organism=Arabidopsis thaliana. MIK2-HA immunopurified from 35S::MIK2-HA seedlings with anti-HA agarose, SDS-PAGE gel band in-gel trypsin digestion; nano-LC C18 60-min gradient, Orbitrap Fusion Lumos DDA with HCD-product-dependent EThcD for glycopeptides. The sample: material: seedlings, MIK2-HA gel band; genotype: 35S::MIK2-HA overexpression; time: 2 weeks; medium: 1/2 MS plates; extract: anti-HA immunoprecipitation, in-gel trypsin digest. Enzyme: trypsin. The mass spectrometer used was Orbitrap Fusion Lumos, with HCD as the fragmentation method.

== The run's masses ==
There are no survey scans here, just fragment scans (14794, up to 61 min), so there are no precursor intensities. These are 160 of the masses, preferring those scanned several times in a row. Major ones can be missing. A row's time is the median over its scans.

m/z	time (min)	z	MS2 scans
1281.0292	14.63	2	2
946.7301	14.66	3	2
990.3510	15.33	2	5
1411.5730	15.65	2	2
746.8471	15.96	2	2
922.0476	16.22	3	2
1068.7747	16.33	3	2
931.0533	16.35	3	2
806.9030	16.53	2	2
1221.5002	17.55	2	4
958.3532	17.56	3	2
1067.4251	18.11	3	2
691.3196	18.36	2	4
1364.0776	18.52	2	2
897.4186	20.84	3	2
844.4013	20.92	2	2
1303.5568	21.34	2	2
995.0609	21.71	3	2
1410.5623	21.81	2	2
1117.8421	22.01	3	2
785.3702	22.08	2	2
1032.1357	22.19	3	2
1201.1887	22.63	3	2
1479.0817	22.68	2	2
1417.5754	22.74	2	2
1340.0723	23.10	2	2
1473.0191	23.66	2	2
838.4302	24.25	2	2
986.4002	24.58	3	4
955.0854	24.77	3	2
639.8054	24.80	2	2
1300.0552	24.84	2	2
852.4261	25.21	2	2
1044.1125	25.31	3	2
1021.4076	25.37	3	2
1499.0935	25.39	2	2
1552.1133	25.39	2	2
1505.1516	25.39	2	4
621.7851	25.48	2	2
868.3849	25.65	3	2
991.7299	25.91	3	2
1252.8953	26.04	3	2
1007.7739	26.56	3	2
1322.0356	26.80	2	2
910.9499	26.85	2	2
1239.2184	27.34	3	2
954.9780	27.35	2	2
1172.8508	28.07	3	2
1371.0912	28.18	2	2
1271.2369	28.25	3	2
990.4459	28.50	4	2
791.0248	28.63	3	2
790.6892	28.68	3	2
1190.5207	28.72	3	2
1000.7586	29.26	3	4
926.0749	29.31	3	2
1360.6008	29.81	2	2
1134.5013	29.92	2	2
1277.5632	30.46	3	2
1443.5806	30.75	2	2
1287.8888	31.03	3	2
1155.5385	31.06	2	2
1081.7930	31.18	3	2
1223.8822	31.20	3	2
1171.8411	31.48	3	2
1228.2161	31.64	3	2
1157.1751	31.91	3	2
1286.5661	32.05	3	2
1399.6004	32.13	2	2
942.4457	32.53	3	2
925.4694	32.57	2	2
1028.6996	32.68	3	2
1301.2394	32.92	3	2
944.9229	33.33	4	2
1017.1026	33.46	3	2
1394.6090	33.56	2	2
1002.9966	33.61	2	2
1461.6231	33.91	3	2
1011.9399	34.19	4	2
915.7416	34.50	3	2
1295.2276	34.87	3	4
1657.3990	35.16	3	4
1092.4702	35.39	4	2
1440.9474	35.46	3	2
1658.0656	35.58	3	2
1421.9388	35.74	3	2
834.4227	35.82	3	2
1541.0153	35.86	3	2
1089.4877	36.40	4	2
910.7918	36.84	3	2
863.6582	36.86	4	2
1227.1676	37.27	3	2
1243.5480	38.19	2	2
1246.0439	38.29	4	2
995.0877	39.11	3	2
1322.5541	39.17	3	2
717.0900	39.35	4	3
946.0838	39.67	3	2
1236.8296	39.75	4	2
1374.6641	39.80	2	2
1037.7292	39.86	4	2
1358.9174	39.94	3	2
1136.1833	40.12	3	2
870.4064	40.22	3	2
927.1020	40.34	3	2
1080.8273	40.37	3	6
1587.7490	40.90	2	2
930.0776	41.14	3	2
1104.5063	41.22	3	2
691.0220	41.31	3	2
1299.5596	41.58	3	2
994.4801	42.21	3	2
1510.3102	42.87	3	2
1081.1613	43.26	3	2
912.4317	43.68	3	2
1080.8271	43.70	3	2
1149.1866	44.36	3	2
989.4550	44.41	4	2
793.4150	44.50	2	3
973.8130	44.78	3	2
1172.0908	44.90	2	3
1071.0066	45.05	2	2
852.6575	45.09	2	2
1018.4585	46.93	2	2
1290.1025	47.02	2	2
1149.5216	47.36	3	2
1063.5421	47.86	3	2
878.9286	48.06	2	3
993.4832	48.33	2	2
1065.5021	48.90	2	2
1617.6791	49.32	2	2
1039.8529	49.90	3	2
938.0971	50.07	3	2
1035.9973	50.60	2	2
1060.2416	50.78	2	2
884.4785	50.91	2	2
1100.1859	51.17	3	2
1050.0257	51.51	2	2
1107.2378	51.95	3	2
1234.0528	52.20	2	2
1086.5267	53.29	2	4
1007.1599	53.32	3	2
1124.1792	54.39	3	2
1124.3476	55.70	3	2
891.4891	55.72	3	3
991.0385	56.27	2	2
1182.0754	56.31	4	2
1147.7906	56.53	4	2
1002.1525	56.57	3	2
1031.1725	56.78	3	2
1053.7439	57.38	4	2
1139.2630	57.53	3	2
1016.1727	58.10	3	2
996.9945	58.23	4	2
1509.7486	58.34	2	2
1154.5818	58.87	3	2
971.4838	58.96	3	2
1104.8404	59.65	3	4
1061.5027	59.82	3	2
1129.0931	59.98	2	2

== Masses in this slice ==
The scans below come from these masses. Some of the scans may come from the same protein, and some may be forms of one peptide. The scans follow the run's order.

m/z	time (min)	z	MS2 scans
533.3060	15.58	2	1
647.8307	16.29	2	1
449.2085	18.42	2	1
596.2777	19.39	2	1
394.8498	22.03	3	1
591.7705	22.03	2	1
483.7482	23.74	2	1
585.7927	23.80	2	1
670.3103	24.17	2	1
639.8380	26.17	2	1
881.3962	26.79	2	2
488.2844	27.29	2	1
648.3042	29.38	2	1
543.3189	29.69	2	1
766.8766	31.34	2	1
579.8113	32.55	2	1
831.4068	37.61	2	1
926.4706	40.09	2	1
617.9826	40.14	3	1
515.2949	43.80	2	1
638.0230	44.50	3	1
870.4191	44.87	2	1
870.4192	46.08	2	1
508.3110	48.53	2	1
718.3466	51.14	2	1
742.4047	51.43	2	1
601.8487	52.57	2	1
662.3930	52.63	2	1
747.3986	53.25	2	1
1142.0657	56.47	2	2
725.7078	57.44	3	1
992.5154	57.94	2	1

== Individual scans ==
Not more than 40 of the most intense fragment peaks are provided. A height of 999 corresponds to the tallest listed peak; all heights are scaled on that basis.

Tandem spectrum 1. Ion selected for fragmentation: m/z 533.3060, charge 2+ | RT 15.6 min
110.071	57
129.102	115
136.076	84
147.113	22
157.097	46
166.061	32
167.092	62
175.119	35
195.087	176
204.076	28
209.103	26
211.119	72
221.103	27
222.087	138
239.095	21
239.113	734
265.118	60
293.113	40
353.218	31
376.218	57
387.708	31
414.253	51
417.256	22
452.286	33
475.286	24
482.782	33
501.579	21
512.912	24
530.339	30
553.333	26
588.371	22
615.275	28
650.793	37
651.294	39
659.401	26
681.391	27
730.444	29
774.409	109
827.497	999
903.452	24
Labelled peaks: y1 +K 147.113 | y3 +TQ 376.218 | y4 +V 475.286 | y5 +L 588.371 | y6 +A 659.401 | y7 +A 730.444 | y8 +P 827.497 | y8(2+) 414.253 | y9(2+) +H 482.782 | b2 +TH 239.113 | y1-H2O 129.102 | b2-H2O 221.103 | a2 211.119 | internal-PAAL 353.218 | internal-PAALV 452.286 | internal-PAALVT 553.333 | imm H 110.071
Rank 1: THPAALVTQK, high
Protein: ABC transporter G family member 34 (ABCG34, Q7PC87)

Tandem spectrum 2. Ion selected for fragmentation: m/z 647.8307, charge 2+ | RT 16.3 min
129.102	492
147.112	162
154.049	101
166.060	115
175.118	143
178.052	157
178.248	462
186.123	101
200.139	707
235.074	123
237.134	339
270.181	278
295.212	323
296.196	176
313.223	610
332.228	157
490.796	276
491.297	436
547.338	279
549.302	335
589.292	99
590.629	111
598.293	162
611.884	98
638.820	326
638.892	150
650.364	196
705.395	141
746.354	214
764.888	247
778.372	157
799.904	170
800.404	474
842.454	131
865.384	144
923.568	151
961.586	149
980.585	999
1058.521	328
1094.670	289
Labelled peaks: y1 +K 147.112 | y5 549.302 | y7 +GV 705.395 | y8 +H 842.454 | y10 +SE 1058.521 | y11(2+) +H 598.293 | b2 +VH 237.134 | b7 746.354 | y1-H2O 129.102 | y11-H2O(2+) 589.292 | p-H2O(2+) 638.820
Rank 1: VHSEHGVPASFK, high
Protein: Phosphoglucan, water dikinase, chloroplastic (GWD3, Q6ZY51)

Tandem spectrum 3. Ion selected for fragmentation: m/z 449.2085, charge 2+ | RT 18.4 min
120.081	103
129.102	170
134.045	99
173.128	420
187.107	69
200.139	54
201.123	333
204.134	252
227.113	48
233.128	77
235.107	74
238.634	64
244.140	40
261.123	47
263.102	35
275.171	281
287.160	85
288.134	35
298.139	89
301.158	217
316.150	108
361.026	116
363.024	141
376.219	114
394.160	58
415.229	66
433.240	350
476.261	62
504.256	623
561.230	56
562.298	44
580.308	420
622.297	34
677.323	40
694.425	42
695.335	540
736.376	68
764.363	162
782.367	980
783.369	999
Labelled peaks: y1 +D 134.045 | y3 +PY 394.160 | y6 +FKN 783.369 | b4 504.256 | b5(2+) +P 301.158 | a4 476.261 | imm F 120.081
Rank 1: NFKNPYD, fairly high
Protein: EH domain-containing protein 1 (EHD1, Q94CF0)

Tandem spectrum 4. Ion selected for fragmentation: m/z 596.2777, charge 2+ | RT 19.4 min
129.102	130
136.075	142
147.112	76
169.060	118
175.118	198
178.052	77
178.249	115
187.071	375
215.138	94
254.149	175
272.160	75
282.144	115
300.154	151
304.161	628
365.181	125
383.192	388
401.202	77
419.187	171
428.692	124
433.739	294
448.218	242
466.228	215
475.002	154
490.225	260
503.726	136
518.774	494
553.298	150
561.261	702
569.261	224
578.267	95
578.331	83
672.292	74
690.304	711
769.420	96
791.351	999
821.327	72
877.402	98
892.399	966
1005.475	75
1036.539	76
Labelled peaks: y1 +R 175.118 | y2 +E 304.161 | y3 +D 419.187 | y4 +A 490.225 | y5 +A 561.261 | y6 +E 690.304 | y7 +T 791.351 | y8 +T 892.399 | y9 +L 1005.475 | b2 +EG 187.071 | b3 +L 300.154 | b4 +T 401.202 | y6-H2O 672.292 | b2-H2O 169.060 | b3-H2O 282.144 | b4-H2O 383.192 | a3 272.160 | internal-LT 215.138
Rank 1: EGLTTEAADER, high
Protein: ATPase 11, plasma membrane-type (AHA11, Q9LV11)

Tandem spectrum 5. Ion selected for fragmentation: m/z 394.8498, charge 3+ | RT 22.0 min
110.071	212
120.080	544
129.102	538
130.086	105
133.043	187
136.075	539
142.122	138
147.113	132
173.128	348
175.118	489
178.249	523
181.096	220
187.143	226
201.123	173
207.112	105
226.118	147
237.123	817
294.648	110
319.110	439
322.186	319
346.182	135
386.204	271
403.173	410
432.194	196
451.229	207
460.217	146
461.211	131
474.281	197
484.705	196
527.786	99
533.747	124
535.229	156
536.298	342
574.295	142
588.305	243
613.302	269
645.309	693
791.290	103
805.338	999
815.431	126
Labelled peaks: y1 +R 175.118 | y2 +F 322.186 | y3 +E 451.229 | y3(2+) 226.118 | y4(2+) +H 294.648 | y5 +G 645.309 | y6 +C(+57.02) 805.338 | y6(2+) 403.173 | y7(2+) +Y 484.705 | y8(2+) +T 535.229 | a2 187.143 | imm H 110.071 | imm F 120.080 | imm C(cam) 133.043 | imm Y 136.075
Rank 1: ITYC(+57.02)GHEFR, high
Protein: ABC transporter G family member 34 (ABCG34, Q7PC87) (or a close relative)

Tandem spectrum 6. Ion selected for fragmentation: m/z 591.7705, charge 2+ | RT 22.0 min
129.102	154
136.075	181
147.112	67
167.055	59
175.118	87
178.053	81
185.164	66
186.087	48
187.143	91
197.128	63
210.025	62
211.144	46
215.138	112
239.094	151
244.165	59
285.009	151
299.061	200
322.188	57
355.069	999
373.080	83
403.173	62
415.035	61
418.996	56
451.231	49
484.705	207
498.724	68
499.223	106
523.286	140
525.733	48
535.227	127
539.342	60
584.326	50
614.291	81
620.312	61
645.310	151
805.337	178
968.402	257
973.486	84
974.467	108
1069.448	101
The same neutral mass as scan 5, at another charge and at about the same time. Recurring here: that scan's y1, y2, y3, y5, y6, y6(2+), y7(2+) and y8(2+).
Labelled peaks: y1 +R 175.118 | y2 +F 322.188 | y3 +E 451.231 | y5 +GH 645.310 | y6 +C(+57.02) 805.337 | y6(2+) 403.173 | y7 +Y 968.402 | y7(2+) 484.705 | y8 +T 1069.448 | y8(2+) 535.227 | b2 +IT 215.138 | b2-H2O 197.128 | a2 187.143 | imm Y 136.075
Rank 1: ITYC(+57.02)GHEFR, high
Protein: ABC transporter G family member 34 (ABCG34, Q7PC87) (or a close relative)

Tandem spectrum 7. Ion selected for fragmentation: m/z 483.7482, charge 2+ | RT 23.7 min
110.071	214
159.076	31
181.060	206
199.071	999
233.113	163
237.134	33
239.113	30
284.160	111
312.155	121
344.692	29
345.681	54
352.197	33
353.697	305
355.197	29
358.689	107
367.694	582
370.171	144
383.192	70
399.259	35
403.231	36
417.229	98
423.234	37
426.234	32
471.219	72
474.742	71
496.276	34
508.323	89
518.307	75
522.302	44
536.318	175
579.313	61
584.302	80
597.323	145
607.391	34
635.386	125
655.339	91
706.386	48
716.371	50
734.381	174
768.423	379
Labelled peaks: y4 522.302 | y5 +L 635.386 | b2-H2O 199.071 | p-H2O(2+) 474.742
Rank 1: SEDLALYR, fairly high
Protein: FRIGIDA-like protein 4a (FRL4A, Q9LUV4)

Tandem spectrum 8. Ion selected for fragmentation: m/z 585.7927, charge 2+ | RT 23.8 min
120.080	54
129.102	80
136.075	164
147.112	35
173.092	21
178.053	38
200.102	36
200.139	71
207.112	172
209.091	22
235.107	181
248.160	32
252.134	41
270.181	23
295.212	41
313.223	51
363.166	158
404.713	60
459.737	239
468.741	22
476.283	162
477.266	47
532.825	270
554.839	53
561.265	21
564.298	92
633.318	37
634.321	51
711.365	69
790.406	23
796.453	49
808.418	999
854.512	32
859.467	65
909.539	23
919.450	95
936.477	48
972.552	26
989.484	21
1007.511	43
Labelled peaks: y1 +K 147.112 | y2 +T 248.160 | y4 +TQ 477.266 | y5 +S 564.298 | y6 +F 711.365 | y7 +P 808.418 | y7(2+) 404.713 | y8 +Q 936.477 | y8(2+) 468.741 | y9 +A 1007.511 | b2 +YA 235.107 | b3 +Q 363.166 | y1-H2O 129.102 | y7-H2O 790.406 | y8-NH3 919.450 | y8-H2O(2+) 459.737 | a2 207.112 | internal-AQ 200.102 | internal-PFSTQ 561.265 | imm F 120.080 | imm Y 136.075
Rank 1: YAQPFSTQTK, high
Protein: ABC transporter G family member 34 (ABCG34, Q7PC87)

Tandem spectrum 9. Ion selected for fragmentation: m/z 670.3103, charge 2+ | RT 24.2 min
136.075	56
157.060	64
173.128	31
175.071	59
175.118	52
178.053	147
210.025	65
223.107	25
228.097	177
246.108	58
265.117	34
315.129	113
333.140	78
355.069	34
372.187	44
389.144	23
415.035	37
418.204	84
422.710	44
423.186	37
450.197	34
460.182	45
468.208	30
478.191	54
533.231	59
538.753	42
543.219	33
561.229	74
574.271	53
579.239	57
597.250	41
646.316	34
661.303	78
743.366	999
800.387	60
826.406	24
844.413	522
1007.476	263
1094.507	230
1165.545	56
Labelled peaks: y1 +R 175.118 | y3 +QD 418.204 | y4 +D 533.231 | y5 +L 646.316 | y6 +P 743.366 | y6(2+) 372.187 | y7 +T 844.413 | y7(2+) 422.710 | y8 +Y 1007.476 | y9 +S 1094.507 | y10 +A 1165.545 | b2 +SS 175.071 | b3 +A 246.108 | b4 +S 333.140 | b6 +YT 597.250 | y7-H2O 826.406 | y9-H2O(2+) 538.753 | y10-H2O(2+) 574.271 | b2-H2O 157.060 | b3-H2O 228.097 | b4-H2O 315.129 | b5-H2O 478.191 | b6-H2O 579.239 | p-H2O(2+) 661.303 | internal-YT 265.117 | internal-ASYT 423.186 | imm Y 136.075
Rank 1: SSASYTPLDQDR, high
Protein: F18B13.11 protein (F19K16.1, Q9S7T4)

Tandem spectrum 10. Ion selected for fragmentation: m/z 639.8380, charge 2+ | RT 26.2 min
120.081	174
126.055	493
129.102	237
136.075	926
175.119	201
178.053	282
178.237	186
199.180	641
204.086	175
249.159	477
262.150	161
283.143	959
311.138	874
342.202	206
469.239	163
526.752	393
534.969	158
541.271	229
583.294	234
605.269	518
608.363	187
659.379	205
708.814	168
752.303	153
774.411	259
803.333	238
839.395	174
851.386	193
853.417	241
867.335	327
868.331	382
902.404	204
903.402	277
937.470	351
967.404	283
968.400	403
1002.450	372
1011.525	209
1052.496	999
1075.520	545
Labelled peaks: y5 659.379 | y6 +D 774.411 | y7 +Y 937.470 | y7(2+) 469.239 | y8 +D 1052.496 | y8(2+) 526.752 | y9(2+) +L 583.294 | b3 +LLD 342.202 | y1-H2O 129.102 | a2 199.180 | imm Y 136.075
Rank 1: LLDYDENIRK, fairly high
Protein: Sister chromatid cohesion protein PDS5 homolog A (PDS5A, B6EUB3)

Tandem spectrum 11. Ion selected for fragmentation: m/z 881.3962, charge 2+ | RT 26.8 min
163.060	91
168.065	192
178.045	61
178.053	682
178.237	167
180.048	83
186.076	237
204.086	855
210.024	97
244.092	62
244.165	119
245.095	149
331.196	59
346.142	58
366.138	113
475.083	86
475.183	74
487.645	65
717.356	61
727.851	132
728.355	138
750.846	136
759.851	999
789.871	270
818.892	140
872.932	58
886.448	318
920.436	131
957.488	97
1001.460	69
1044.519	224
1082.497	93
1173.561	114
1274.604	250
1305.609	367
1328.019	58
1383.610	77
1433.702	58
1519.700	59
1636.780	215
Labelled peaks: y2 +PK 244.165 | y3 +S 331.196 | y8 886.448 | y9 +A 957.488 | y10 +S 1044.519 | y11 +E 1173.561 | y12 +T 1274.604 | y14(2+) +PM(+15.99) 759.851 | b2 +DQ 244.092 | y14-CH4SO(2+) 727.851 | y14-H2O(2+) 750.846 | internal-PM(+15.99)T 346.142 | internal-PM(+15.99)TE 475.183 | y14-CH4SO(2+) M+1 728.355
Rank 1: DQPM(+15.99)TESAPESELSPK, high
Protein: Leucine-rich repeat receptor-like serine/threonine-protein kinase BAM1 (BAM1, O49545)

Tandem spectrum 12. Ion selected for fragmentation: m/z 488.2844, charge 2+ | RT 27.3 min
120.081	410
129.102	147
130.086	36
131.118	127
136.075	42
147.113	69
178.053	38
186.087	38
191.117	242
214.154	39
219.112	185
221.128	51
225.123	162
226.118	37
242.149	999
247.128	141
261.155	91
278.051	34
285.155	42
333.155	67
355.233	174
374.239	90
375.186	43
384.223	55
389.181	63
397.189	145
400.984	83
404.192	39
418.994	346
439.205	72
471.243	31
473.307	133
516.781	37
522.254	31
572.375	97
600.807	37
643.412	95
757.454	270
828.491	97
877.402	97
Labelled peaks: y1 +K 147.113 | y2 +N 261.155 | y3 +I 374.239 | y4 +V 473.307 | y5 +V 572.375 | y6 +A 643.412 | y7 +N 757.454 | y8 +A 828.491 | b2 +FA 219.112 | b3 +N 333.155 | b4 +A 404.192 | y1-H2O 129.102 | y1-NH3 130.086 | a2 191.117 | internal-NAV 285.155 | internal-NAVV 384.223 | imm F 120.081
Rank 1: FANAVVINK, high
Protein: Protein SUPPRESSOR OF NPR1-1 CONSTITUTIVE 4 (LRK10L-2.6, D7SFH9) (or a close relative)

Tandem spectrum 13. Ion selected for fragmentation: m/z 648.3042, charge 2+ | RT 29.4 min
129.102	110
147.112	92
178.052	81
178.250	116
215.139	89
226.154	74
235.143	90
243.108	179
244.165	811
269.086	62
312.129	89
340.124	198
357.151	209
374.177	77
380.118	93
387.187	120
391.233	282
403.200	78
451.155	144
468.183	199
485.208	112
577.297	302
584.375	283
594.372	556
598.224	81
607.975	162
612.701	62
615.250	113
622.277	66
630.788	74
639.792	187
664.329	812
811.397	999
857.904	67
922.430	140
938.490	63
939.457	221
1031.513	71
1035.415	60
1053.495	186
Labelled peaks: y1 +K 147.112 | y2 +P 244.165 | y3 +F 391.233 | y5 +GE 577.297 | y6 +S 664.329 | y7 +F 811.397 | y8 +Q 939.457 | y9 +N 1053.495 | b3 +AGN 243.108 | b4 +N 357.151 | b5 +Q 485.208 | y1-H2O 129.102 | y2-H2O 226.154 | y8-NH3 922.430 | b4-NH3 340.124 | b5-NH3 468.183 | b6-NH3 615.250 | b10-NH3 1035.415 | p-NH3(2+) 639.792
Rank 1: AGNNQFSGEFPK, high
Protein: Kinase family with leucine-rich repeat domain-containing protein (T1N24.22, Q9XGZ2)

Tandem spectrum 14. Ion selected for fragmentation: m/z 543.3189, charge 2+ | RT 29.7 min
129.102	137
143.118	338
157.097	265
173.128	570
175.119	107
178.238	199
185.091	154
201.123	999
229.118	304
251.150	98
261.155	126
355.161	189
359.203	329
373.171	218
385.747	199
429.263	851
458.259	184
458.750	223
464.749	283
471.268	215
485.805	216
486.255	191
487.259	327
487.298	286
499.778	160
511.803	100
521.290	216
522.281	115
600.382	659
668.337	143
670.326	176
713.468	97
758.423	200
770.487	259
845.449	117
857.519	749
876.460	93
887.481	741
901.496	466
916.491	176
Labelled peaks: y1 +R 175.119 | y3 +PS 359.203 | y4 +K 487.298 | y5 +I 600.382 | y6 +I 713.468 | y7 +G 770.487 | y7(2+) 385.747 | y8 +S 857.519 | y8(2+) 429.263 | y9(2+) +I 485.805 | b2 +DI 229.118 | b4 +SG 373.171 | b5 +I 486.255 | b4-H2O 355.161 | a2 201.123 | a5 458.259 | internal-PS-CO 157.097 | internal-PS 185.091
Rank 1: DISGIIKPSR, high
Protein: ABC transporter G family member 34 (ABCG34, Q7PC87)

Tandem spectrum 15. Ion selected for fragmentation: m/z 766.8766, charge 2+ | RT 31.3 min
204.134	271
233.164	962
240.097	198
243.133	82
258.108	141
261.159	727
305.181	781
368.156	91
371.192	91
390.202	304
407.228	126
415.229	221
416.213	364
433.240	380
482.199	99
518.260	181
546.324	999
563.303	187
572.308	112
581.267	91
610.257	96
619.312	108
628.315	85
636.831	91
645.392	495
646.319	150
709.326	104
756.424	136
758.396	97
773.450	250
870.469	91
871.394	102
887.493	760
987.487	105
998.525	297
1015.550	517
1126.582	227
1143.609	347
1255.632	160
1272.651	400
Labelled peaks: none
Rank 1: no reliable match

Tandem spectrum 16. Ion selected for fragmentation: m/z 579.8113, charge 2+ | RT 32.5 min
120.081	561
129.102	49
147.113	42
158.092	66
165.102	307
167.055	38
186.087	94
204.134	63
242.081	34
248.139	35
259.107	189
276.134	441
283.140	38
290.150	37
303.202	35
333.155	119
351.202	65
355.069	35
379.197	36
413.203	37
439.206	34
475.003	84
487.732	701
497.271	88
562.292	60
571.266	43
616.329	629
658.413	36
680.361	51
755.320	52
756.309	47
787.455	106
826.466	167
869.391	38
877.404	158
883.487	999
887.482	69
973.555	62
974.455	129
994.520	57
Labelled peaks: y1 +K 147.113 | y2 +G 204.134 | y3 +V 303.202 | y6 +PSE 616.329 | y8 +PI 826.466 | y9 +G 883.487 | b2 +FQ 276.134 | b3 +G 333.155 | y1-H2O 129.102 | y10-NH3 994.520 | y10-H2O(2+) 497.271 | b2-NH3 259.107 | a2 248.139 | internal-QG-CO 158.092 | internal-QG 186.087 | internal-QGP 283.140 | internal-PSEV 413.203 | imm F 120.081
Rank 1: FQGPIPSEVGK, high
Protein: Leucine-rich repeat receptor-like serine/threonine-protein kinase BAM1 (BAM1, O49545)

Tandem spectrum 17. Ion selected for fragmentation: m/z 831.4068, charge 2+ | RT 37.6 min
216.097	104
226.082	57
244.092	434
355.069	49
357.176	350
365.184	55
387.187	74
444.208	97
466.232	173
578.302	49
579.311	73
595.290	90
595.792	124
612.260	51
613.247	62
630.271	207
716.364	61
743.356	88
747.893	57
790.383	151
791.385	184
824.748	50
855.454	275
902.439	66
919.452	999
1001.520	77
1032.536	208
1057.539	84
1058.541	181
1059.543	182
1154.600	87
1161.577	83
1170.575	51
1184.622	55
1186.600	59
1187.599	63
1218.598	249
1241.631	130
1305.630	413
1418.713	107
Labelled peaks: y3 +AM(+15.99)K 365.184 | y4 +T 466.232 | y5 +I 579.311 | y8 +PNE 919.452 | y9 +I 1032.536 | y10 +E 1161.577 | y11 +G 1218.598 | y12 +S 1305.630 | y13 +L 1418.713 | b2 +NE 244.092 | b3 +L 357.176 | b4 +S 444.208 | b6 +GE 630.271 | b7 +I 743.356 | y8-CH4SO 855.454 | y11-CH4SO 1154.600 | y12-CH4SO 1241.631 | b2-H2O 226.082 | b6-H2O 612.260 | b6-NH3 613.247 | a2 216.097 | internal-ELSG 387.187
Rank 1: NELSGEIPNEITAM(+15.99)K, high
Protein: Leucine-rich repeat receptor-like serine/threonine-protein kinase BAM1 (BAM1, O49545)

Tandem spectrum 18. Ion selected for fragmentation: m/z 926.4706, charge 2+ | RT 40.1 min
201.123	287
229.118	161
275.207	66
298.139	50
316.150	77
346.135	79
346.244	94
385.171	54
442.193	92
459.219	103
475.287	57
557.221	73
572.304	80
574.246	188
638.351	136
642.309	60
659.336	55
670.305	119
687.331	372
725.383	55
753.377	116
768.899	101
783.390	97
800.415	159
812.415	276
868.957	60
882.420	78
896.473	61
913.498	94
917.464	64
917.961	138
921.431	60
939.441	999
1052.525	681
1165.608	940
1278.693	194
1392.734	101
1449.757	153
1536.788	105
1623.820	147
Labelled peaks: y8 939.441 | y9 +L 1052.525 | y10 +L 1165.608 | y11 +I 1278.693 | y12 +N 1392.734 | y13 +G 1449.757 | y13(2+) 725.383 | y14 +S 1536.788 | y14(2+) 768.899 | y15 +S 1623.820 | y15(2+) 812.415 | y16(2+) +I 868.957 | b2 +DI 229.118 | b3 +S 316.150 | b6 +SGN 574.246 | b7 +I 687.331 | b8 +L 800.415 | b9 +L 913.498 | y8-H2O 921.431 | b3-H2O 298.139 | b4-H2O 385.171 | b5-H2O 442.193 | b6-NH3 557.221 | b7-NH3 670.305 | b8-NH3 783.390 | b9-NH3 896.473 | a2 201.123 | a7 659.336 | p-H2O(2+) 917.464 | p-NH3(2+) 917.961 | internal-SSGN 346.135
Rank 1: DISSGNILLDNDYTAKI, high
Protein: Probable leucine-rich repeat receptor-like protein kinase At1g35710 (At1g35710, Q9LP24)

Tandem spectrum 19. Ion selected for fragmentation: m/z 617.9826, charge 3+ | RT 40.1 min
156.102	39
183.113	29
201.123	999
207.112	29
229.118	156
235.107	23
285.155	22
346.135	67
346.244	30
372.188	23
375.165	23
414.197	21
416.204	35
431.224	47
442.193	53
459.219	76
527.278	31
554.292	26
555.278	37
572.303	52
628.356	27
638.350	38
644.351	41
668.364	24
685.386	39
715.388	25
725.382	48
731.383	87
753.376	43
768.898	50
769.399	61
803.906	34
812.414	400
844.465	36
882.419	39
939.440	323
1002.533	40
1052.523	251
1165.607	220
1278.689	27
Same neutral mass as scan 18, in a different charge state and at about the same time. Recurring here: that scan's b2, y8, y9, y10, y11, y13(2+), y14(2+) and y15(2+).
Labelled peaks: y8 939.440 | y9 +L 1052.523 | y10 +L 1165.607 | y11 +I 1278.689 | y13(2+) +GN 725.382 | y14(2+) +S 768.898 | y15(2+) +S 812.414 | b2 +DI 229.118 | y15-NH3(2+) 803.906 | b5-H2O 442.193 | a2 201.123 | internal-GNI 285.155 | internal-SSGN 346.135 | internal-SGNI 372.188 | y14(2+) M+1 769.399
Rank 1: DISSGNILLDNDYTAKI, fairly high
Protein: Probable leucine-rich repeat receptor-like protein kinase At1g35710 (At1g35710, Q9LP24)

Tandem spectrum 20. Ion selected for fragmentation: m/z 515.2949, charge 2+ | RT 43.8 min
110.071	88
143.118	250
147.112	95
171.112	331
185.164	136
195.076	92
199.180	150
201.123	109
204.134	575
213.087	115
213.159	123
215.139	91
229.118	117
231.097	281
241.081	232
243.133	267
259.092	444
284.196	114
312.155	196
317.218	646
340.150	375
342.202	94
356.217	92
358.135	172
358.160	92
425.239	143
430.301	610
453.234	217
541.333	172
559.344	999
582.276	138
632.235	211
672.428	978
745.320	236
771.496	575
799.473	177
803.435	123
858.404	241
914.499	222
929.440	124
Labelled peaks: y1 +K 147.112 | y4 +AVL 430.301 | y5 +E 559.344 | y6 +L 672.428 | y7 +V 771.496 | b2 +EE 259.092 | b3 +V 358.160 | y5-H2O 541.333 | b2-H2O 241.081 | b3-H2O 340.150 | b4-H2O 453.234 | b5-H2O 582.276 | a2 231.097 | internal-AV-CO 143.118 | internal-AV 171.112 | internal-VL-CO 185.164 | internal-EV-CO 201.123 | internal-VL 213.159 | internal-LE-CO 215.139 | internal-EV 229.118 | internal-LE 243.133 | internal-AVL 284.196 | internal-EVL 342.202
Rank 1: EEVLEAVLK, high
Protein: ATPase 11, plasma membrane-type (AHA11, Q9LV11)

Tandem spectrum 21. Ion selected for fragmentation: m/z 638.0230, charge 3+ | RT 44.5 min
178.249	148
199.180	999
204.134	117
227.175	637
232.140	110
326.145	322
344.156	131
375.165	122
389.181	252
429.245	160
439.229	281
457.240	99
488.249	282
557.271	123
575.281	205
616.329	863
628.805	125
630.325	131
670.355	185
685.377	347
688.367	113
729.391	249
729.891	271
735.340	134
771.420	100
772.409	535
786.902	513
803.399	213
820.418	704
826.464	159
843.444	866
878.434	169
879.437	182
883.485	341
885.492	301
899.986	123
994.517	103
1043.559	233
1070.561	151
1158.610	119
Against scan 16, this peptide measures about 753.44 Da heavier. The peaks in common include scan 16's y2, y6, y8 and y9.
Labelled peaks: y2 +GK 204.134 | y6 616.329 | y8 +PI 826.464 | y9 +G 883.485 | y11 +FQ 1158.610 | y14(2+) +GNK 729.391 | y15(2+) +D 786.902 | y16(2+) +L 843.444 | y17(2+) +L 899.986 | b2 +LL 227.175 | y10-NH3 994.517 | a2 199.180 | y14(2+) M+1 729.891
Rank 1: LLLDGNKFQGPIPSEVGK, high
Protein: Leucine-rich repeat receptor-like serine/threonine-protein kinase BAM1 (BAM1, O49545)

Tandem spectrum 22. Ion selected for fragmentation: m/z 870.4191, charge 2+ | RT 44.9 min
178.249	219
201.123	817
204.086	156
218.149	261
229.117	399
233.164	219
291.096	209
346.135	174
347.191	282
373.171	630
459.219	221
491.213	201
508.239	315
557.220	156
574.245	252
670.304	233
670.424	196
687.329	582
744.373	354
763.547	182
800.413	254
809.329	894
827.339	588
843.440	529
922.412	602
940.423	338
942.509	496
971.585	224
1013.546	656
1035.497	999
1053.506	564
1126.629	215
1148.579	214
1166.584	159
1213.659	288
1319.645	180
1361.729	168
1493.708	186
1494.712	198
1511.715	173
Compared with scan 19, this peptide measures about 112.10 Da lighter. Recurring here: scan 19's b2. Shifted by that mass: that scan's y8 to 827.339 (y7 here), y9 to 940.423 (y8 here), y10 to 1053.506 (y9 here), y11 to 1166.584 (y10 here).
Labelled peaks: y2 +AK 218.149 | y7 827.339 | y8 +L 940.423 | y9 +L 1053.506 | y10 +I 1166.584 | y14 1511.715 | b2 +DI 229.117 | b6 574.245 | b7 +I 687.329 | b8 +L 800.413 | y7-H2O 809.329 | y8-H2O 922.412 | y9-H2O 1035.497 | y10-H2O 1148.579 | y12-H2O 1319.645 | y14-H2O 1493.708 | b6-NH3 557.220 | b7-NH3 670.304 | a2 201.123 | internal-SSGN 346.135 | y14-H2O M+1 1494.712
Rank 1: DISSGNILLDN(+0.98)DYTAK, fairly high
Protein: Probable leucine-rich repeat receptor-like protein kinase At1g35710 (At1g35710, Q9LP24)

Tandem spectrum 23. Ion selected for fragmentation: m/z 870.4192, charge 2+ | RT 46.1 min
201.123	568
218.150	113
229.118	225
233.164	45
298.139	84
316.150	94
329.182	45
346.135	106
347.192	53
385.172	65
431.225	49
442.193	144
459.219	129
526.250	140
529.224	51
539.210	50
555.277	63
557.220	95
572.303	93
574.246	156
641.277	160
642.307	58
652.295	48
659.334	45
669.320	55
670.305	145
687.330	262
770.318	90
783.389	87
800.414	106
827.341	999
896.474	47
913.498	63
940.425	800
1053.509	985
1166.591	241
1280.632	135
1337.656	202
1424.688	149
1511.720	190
The same precursor as scan 22. The peaks in common include scan 22's b7, b8, y2, y7, y8, y9, y10 and y14.
Labelled peaks: y2 +AK 218.150 | y7 827.341 | y8 +L 940.425 | y9 +L 1053.509 | y10 +I 1166.591 | y11 +N 1280.632 | y12 +G 1337.656 | y13 +S 1424.688 | y14 +S 1511.720 | b2 +DI 229.118 | b3 +S 316.150 | b6 +SGN 574.246 | b7 +I 687.330 | b8 +L 800.414 | b9 +L 913.498 | b3-H2O 298.139 | b4-H2O 385.172 | b5-H2O 442.193 | b6-NH3 557.220 | b7-NH3 670.305 | b8-NH3 783.389 | b9-NH3 896.474 | a2 201.123 | a7 659.334 | internal-SSGN 346.135
Rank 1: DISSGNILLDN(+0.98)DYTAK, fairly high
Protein: Probable leucine-rich repeat receptor-like protein kinase At1g35710 (At1g35710, Q9LP24)

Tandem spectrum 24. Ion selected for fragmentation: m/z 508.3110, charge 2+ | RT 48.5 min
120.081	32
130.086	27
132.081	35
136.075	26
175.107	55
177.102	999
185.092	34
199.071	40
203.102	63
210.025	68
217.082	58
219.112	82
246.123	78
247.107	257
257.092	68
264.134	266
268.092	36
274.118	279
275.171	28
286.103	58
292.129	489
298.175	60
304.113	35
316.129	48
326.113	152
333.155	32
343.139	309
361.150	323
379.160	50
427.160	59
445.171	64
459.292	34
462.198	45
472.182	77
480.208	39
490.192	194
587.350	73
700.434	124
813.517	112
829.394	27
Labelled peaks: y3 +AGK 275.171 | y5 +AL 459.292 | y6 +Q 587.350 | y7 +L 700.434 | y8 +L 813.517 | b2 +TT 203.102 | y1-NH3 130.086 | b2-H2O 185.092 | b3-H2O 298.175 | a2 175.107
Rank 1: TTLLQALAGK, fairly high
Protein: ABC transporter G family member 34 (ABCG34, Q7PC87) (or a close relative)

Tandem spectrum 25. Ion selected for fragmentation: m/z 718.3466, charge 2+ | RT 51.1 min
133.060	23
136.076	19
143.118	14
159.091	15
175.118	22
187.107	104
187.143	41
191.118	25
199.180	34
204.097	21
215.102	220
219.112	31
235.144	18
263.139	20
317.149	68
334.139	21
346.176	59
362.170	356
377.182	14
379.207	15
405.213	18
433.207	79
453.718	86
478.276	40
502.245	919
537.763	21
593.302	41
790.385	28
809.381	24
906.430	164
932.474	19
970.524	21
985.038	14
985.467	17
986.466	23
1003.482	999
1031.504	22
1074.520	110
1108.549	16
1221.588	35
Labelled peaks: y1 +R 175.118 | y3 +FG 379.207 | y4 +V 478.276 | y5 +D 593.302 | y7 +TD 809.381 | y8 +P 906.430 | y8(2+) 453.718 | y9 +P 1003.482 | y9(2+) 502.245 | y10 +A 1074.520 | y10(2+) 537.763 | y11 +F 1221.588 | b2 +DV 215.102 | b3 +F 362.170 | b4 +A 433.207 | y9-H2O 985.467 | a2 187.107 | a4 405.213 | internal-FA-CO 191.118 | internal-FA 219.112
Rank 1: DVFAPPTDDVFGR, high
Protein: ABC transporter G family member 34 (ABCG34, Q7PC87)

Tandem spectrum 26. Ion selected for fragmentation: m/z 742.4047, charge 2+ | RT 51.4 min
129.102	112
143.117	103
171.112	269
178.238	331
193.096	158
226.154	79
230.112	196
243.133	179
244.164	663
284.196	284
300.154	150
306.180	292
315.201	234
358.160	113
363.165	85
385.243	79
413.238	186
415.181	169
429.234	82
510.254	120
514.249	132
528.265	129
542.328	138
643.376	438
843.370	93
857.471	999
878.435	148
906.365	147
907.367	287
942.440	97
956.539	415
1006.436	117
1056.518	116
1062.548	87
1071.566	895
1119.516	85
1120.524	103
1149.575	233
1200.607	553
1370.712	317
Labelled peaks: y2 +PK 244.164 | y3 +A 315.201 | y5 +NL 542.328 | y6 +T 643.376 | y8 +DV 857.471 | y9 +V 956.539 | y10 +D 1071.566 | y11 +E 1200.607 | y13 +GL 1370.712 | b2 +IG 171.112 | b3 +L 284.196 | b4 +E 413.238 | b5 +D 528.265 | b10 1056.518 | y1-H2O 129.102 | y2-H2O 226.154 | b5-H2O 510.254 | a2 143.117 | a4 385.243 | internal-LE 243.133 | internal-GLE 300.154 | internal-LED 358.160 | internal-GLED 415.181
Rank 1: IGLEDVDVTNLAPK, high
Protein: ABC transporter G family member 34 (ABCG34, Q7PC87)

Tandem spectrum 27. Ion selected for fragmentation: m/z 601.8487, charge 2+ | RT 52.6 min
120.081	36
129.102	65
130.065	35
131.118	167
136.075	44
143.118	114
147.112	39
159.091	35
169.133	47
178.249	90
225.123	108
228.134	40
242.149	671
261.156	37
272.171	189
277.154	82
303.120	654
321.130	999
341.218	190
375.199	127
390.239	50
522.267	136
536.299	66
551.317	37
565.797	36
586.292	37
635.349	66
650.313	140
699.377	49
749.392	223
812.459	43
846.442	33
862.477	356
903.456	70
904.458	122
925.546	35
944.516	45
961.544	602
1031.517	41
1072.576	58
Labelled peaks: y1 +K 147.112 | y2 +N 261.156 | y3 +N 375.199 | y4 +F 522.267 | y5 +L 635.349 | y6 +N 749.392 | y7 +L 862.477 | y8 +V 961.544 | b2 +LQ 242.149 | b3 +V 341.218 | y1-H2O 129.102 | y8-NH3 944.516 | y9-NH3 1072.576 | b2-NH3 225.123 | b5-NH3 551.317 | internal-QV 228.134 | imm F 120.081
Rank 1: LQVLNLFNNK, high
Protein: Kinase family with leucine-rich repeat domain-containing protein (T1N24.22, Q9XGZ2)

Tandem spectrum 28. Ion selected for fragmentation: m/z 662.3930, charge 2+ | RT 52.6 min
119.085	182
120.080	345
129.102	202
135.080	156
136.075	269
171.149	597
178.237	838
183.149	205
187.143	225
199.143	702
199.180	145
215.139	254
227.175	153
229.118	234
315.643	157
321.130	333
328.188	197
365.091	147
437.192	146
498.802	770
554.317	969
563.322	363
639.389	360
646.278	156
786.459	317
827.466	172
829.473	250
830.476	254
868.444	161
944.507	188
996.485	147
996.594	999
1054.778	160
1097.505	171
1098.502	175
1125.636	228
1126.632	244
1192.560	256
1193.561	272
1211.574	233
Labelled peaks: y5 639.389 | y6 +F 786.459 | y8 +PL 996.594 | y8(2+) 498.802 | y9 +E 1125.636 | y9(2+) 563.322 | b2 +VV 199.143 | b3 +E 328.188 | y9-H2O(2+) 554.317 | a2 171.149 | internal-LT-CO 187.143 | internal-LL-CO 199.180 | internal-LT 215.139 | internal-LL 227.175 | internal-VE 229.118 | imm F 120.080 | y9 M+1 1126.632
Rank 1: VVEPLFHLLTR, fairly high
Protein: Protein CELLULOSE SYNTHASE INTERACTIVE 1 (CSI1, F4IIM1)

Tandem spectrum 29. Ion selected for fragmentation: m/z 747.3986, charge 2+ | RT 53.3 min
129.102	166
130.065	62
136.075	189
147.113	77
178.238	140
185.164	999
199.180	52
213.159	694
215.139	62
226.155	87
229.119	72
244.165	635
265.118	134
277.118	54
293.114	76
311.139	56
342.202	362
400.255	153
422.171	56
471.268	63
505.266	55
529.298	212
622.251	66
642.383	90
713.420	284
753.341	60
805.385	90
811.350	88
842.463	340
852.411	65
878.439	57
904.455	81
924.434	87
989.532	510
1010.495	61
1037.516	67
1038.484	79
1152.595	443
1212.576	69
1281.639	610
Labelled peaks: y1 +K 147.113 | y2 +P 244.165 | y4 +GV 400.255 | y5 +E 529.298 | y6 +I 642.383 | y7 +A 713.420 | y8 +E 842.463 | y9 +F 989.532 | y10 +Y 1152.595 | y11 +E 1281.639 | b2 +LV 213.159 | b3 +E 342.202 | b4 +Y 505.266 | b7 +FEA 852.411 | y1-H2O 129.102 | y2-H2O 226.155 | a2 185.164 | internal-VE 229.119 | internal-EY-CO 265.118 | internal-FE 277.118 | internal-EY 293.114 | internal-YF 311.139 | imm Y 136.075
Rank 1: LVEYFEAIEGVPK, high
Protein: ABC transporter G family member 34 (ABCG34, Q7PC87)

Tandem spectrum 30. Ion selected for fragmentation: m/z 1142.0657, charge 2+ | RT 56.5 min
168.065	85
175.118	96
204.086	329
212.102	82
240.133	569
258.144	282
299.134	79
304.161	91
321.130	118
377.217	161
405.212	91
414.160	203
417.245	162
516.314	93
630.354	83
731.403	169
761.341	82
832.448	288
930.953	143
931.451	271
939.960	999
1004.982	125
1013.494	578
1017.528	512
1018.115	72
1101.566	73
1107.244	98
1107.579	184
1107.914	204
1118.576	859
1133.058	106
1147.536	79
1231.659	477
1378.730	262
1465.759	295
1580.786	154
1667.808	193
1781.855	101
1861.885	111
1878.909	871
Labelled peaks: y1 +R 175.118 | y2 +E 304.161 | y3 +L 417.245 | y4 +V 516.314 | y5 +N 630.354 | y6 +T 731.403 | y7 +T 832.448 | y9 +GQ 1017.528 | y10 +T 1118.576 | y11 +L 1231.659 | y12 +F 1378.730 | y13 +S 1465.759 | y14 +D 1580.786 | y15 +S 1667.808 | y16 +N 1781.855 | y17 +P 1878.909 | y17(2+) 939.960 | y18(2+) +F 1013.494 | b3 +ASV 258.144 | b4 +F 405.212 | y17-NH3 1861.885 | y17-H2O(2+) 930.953 | y17-NH3(2+) 931.451 | y18-NH3(2+) 1004.982 | b3-H2O 240.133 | b11-H2O 1147.536 | a4 377.217 | p-H2O(2+) 1133.058 | internal-PN 212.102 | internal-PNS 299.134 | internal-PNSD 414.160
Rank 1: ASVFPNSDSFLTGQTTNVLER, high
Protein: Protein SUPPRESSOR OF NPR1-1 CONSTITUTIVE 4 (LRK10L-2.6, D7SFH9)

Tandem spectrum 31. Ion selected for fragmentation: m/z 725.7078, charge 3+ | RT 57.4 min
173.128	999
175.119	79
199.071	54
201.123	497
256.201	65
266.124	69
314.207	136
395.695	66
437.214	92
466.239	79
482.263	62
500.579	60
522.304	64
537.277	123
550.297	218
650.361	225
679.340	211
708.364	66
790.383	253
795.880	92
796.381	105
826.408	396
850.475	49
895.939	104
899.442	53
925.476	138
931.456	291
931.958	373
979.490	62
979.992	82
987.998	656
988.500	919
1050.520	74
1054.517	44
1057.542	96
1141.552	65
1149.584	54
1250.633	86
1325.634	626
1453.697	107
Labelled peaks: y1 +R 175.119 | y3 +FD 437.214 | y4 +L 550.297 | y5 +E 679.340 | y6 +F 826.408 | y7 +V 925.476 | y8 +E 1054.517 | y9 +S 1141.552 | y11 +PS 1325.634 | y12 +Q 1453.697 | y13(2+) +H 795.880 | y15(2+) +SI 895.939 | y16(2+) +A 931.456 | y17(2+) +I 987.998 | b2 +TV 201.123 | b3 +I 314.207 | b8 850.475 | b12 1250.633 | y17-NH3(2+) 979.490 | a2 173.128 | internal-HQ 266.124 | internal-SIHQ 466.239 | y13(2+) M+1 796.381 | y16(2+) M+1 931.958 | y17-NH3(2+) M+1 979.992 | y17(2+) M+1 988.500
Rank 1: TVIASIHQPSSEVFELFDR, high
Protein: ABC transporter G family member 11 (ABCG11, Q8RXN0)

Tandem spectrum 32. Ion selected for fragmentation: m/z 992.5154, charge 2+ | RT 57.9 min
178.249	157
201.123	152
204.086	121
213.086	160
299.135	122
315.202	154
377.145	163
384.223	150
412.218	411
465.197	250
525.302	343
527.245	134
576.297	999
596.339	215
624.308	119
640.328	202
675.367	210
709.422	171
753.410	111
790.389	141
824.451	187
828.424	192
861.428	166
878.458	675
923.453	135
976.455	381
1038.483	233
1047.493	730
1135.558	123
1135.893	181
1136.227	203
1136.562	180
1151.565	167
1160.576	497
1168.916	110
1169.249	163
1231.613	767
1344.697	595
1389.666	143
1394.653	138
Labelled peaks: y6 576.297 | y7 +V 675.367 | y8 +D 790.389 | y9 +A 861.428 | y10 +D 976.455 | y11 +A 1047.493 | y12 +L 1160.576 | y13 +A 1231.613 | y14 +I 1344.697 | y19(2+) 878.458 | b6 527.245 | b7 +I 640.328 | b8 +I 753.410 | b9 +A 824.451 | a2 201.123 | internal-PSGG 299.135 | internal-PSGGI 412.218 | internal-PSGGII 525.302
Rank 1: DIPSGGIIALADADVPTSGSK, high
Protein: Phosphoglucan, water dikinase, chloroplastic (GWD3, Q6ZY51)

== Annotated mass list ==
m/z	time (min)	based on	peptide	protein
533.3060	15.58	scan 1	THPAALVTQK	ABCG34
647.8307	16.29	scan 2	VHSEHGVPASFK	GWD3
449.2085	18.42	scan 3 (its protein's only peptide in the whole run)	NFKNPYD	EHD1 (rests on one peptide)
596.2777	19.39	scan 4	EGLTTEAADER	AHA11
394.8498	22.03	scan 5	ITYC(+57.02)GHEFR	ABCG34 (or a close relative)
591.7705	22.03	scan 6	ITYC(+57.02)GHEFR	ABCG34 (or a close relative)
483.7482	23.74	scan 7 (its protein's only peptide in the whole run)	SEDLALYR	FRL4A (rests on one peptide)
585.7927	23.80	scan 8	YAQPFSTQTK	ABCG34
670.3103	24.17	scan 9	SSASYTPLDQDR	F19K16.1
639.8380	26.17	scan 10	LLDYDENIRK	PDS5A
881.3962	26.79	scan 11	DQPM(+15.99)TESAPESELSPK	BAM1
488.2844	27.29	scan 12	FANAVVINK	LRK10L-2.6 (or a close relative)
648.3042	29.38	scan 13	AGNNQFSGEFPK	T1N24.22
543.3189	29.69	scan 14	DISGIIKPSR	ABCG34
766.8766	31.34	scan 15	no label	-
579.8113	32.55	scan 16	FQGPIPSEVGK	BAM1
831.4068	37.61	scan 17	NELSGEIPNEITAM(+15.99)K	BAM1
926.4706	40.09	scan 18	DISSGNILLDNDYTAKI	At1g35710
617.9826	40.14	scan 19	DISSGNILLDNDYTAKI	At1g35710
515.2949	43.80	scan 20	EEVLEAVLK	AHA11
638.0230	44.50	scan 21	LLLDGNKFQGPIPSEVGK	BAM1
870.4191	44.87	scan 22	DISSGNILLDN(+0.98)DYTAK	At1g35710
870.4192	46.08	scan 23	DISSGNILLDN(+0.98)DYTAK	At1g35710
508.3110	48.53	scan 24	TTLLQALAGK	ABCG34 (or a close relative)
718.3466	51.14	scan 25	DVFAPPTDDVFGR	ABCG34
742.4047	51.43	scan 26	IGLEDVDVTNLAPK	ABCG34
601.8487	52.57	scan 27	LQVLNLFNNK	T1N24.22
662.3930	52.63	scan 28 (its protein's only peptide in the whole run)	VVEPLFHLLTR	CSI1 (rests on one peptide)
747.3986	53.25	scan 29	LVEYFEAIEGVPK	ABCG34
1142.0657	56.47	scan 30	ASVFPNSDSFLTGQTTNVLER	LRK10L-2.6
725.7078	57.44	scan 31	TVIASIHQPSSEVFELFDR	ABCG11
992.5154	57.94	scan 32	DIPSGGIIALADADVPTSGSK	GWD3

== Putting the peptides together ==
- Scans 1, 5, 6, 8, 14, 24, 25, 26 and 29: 8 peptides of ABC transporter G family member 34 (ABCG34, Q7PC87). These scans cover residues 36-48, 87-100, 191-200, 213-222, 233-241, 508-517, 1096-1108 and 1171-1180 of its 1453 residues. 2 of the peptides could also come from a close relative.
- Scans 2 and 32: 2 peptides of Phosphoglucan, water dikinase, chloroplastic (GWD3, Q6ZY51). These scans cover residues 859-879 and 896-907 of its 1196 residues.
- Scans 4 and 20: 2 peptides of ATPase 11, plasma membrane-type (AHA11, Q9LV11). These scans cover residues 5-13 and 35-45 of its 956 residues.
- Scans 11, 16, 17 and 21: 4 peptides of Leucine-rich repeat receptor-like serine/threonine-protein kinase BAM1 (BAM1, O49545). These scans cover residues 484-501, 537-551 and 976-991 of its 1003 residues.
- Scans 12 and 30: 2 peptides of Protein SUPPRESSOR OF NPR1-1 CONSTITUTIVE 4 (LRK10L-2.6, D7SFH9). These scans cover residues 585-614 of its 1118 residues. 1 of the peptides could also come from a close relative.
- Scans 13 and 27: 2 peptides of Kinase family with leucine-rich repeat domain-containing protein (T1N24.22, Q9XGZ2). These scans cover residues 308-317 and 479-490 of its 1005 residues.
- Scans 18, 19, 22 and 23: 2 peptides of Probable leucine-rich repeat receptor-like protein kinase At1g35710 (At1g35710, Q9LP24). These scans cover residues 981-997 of its 1120 residues.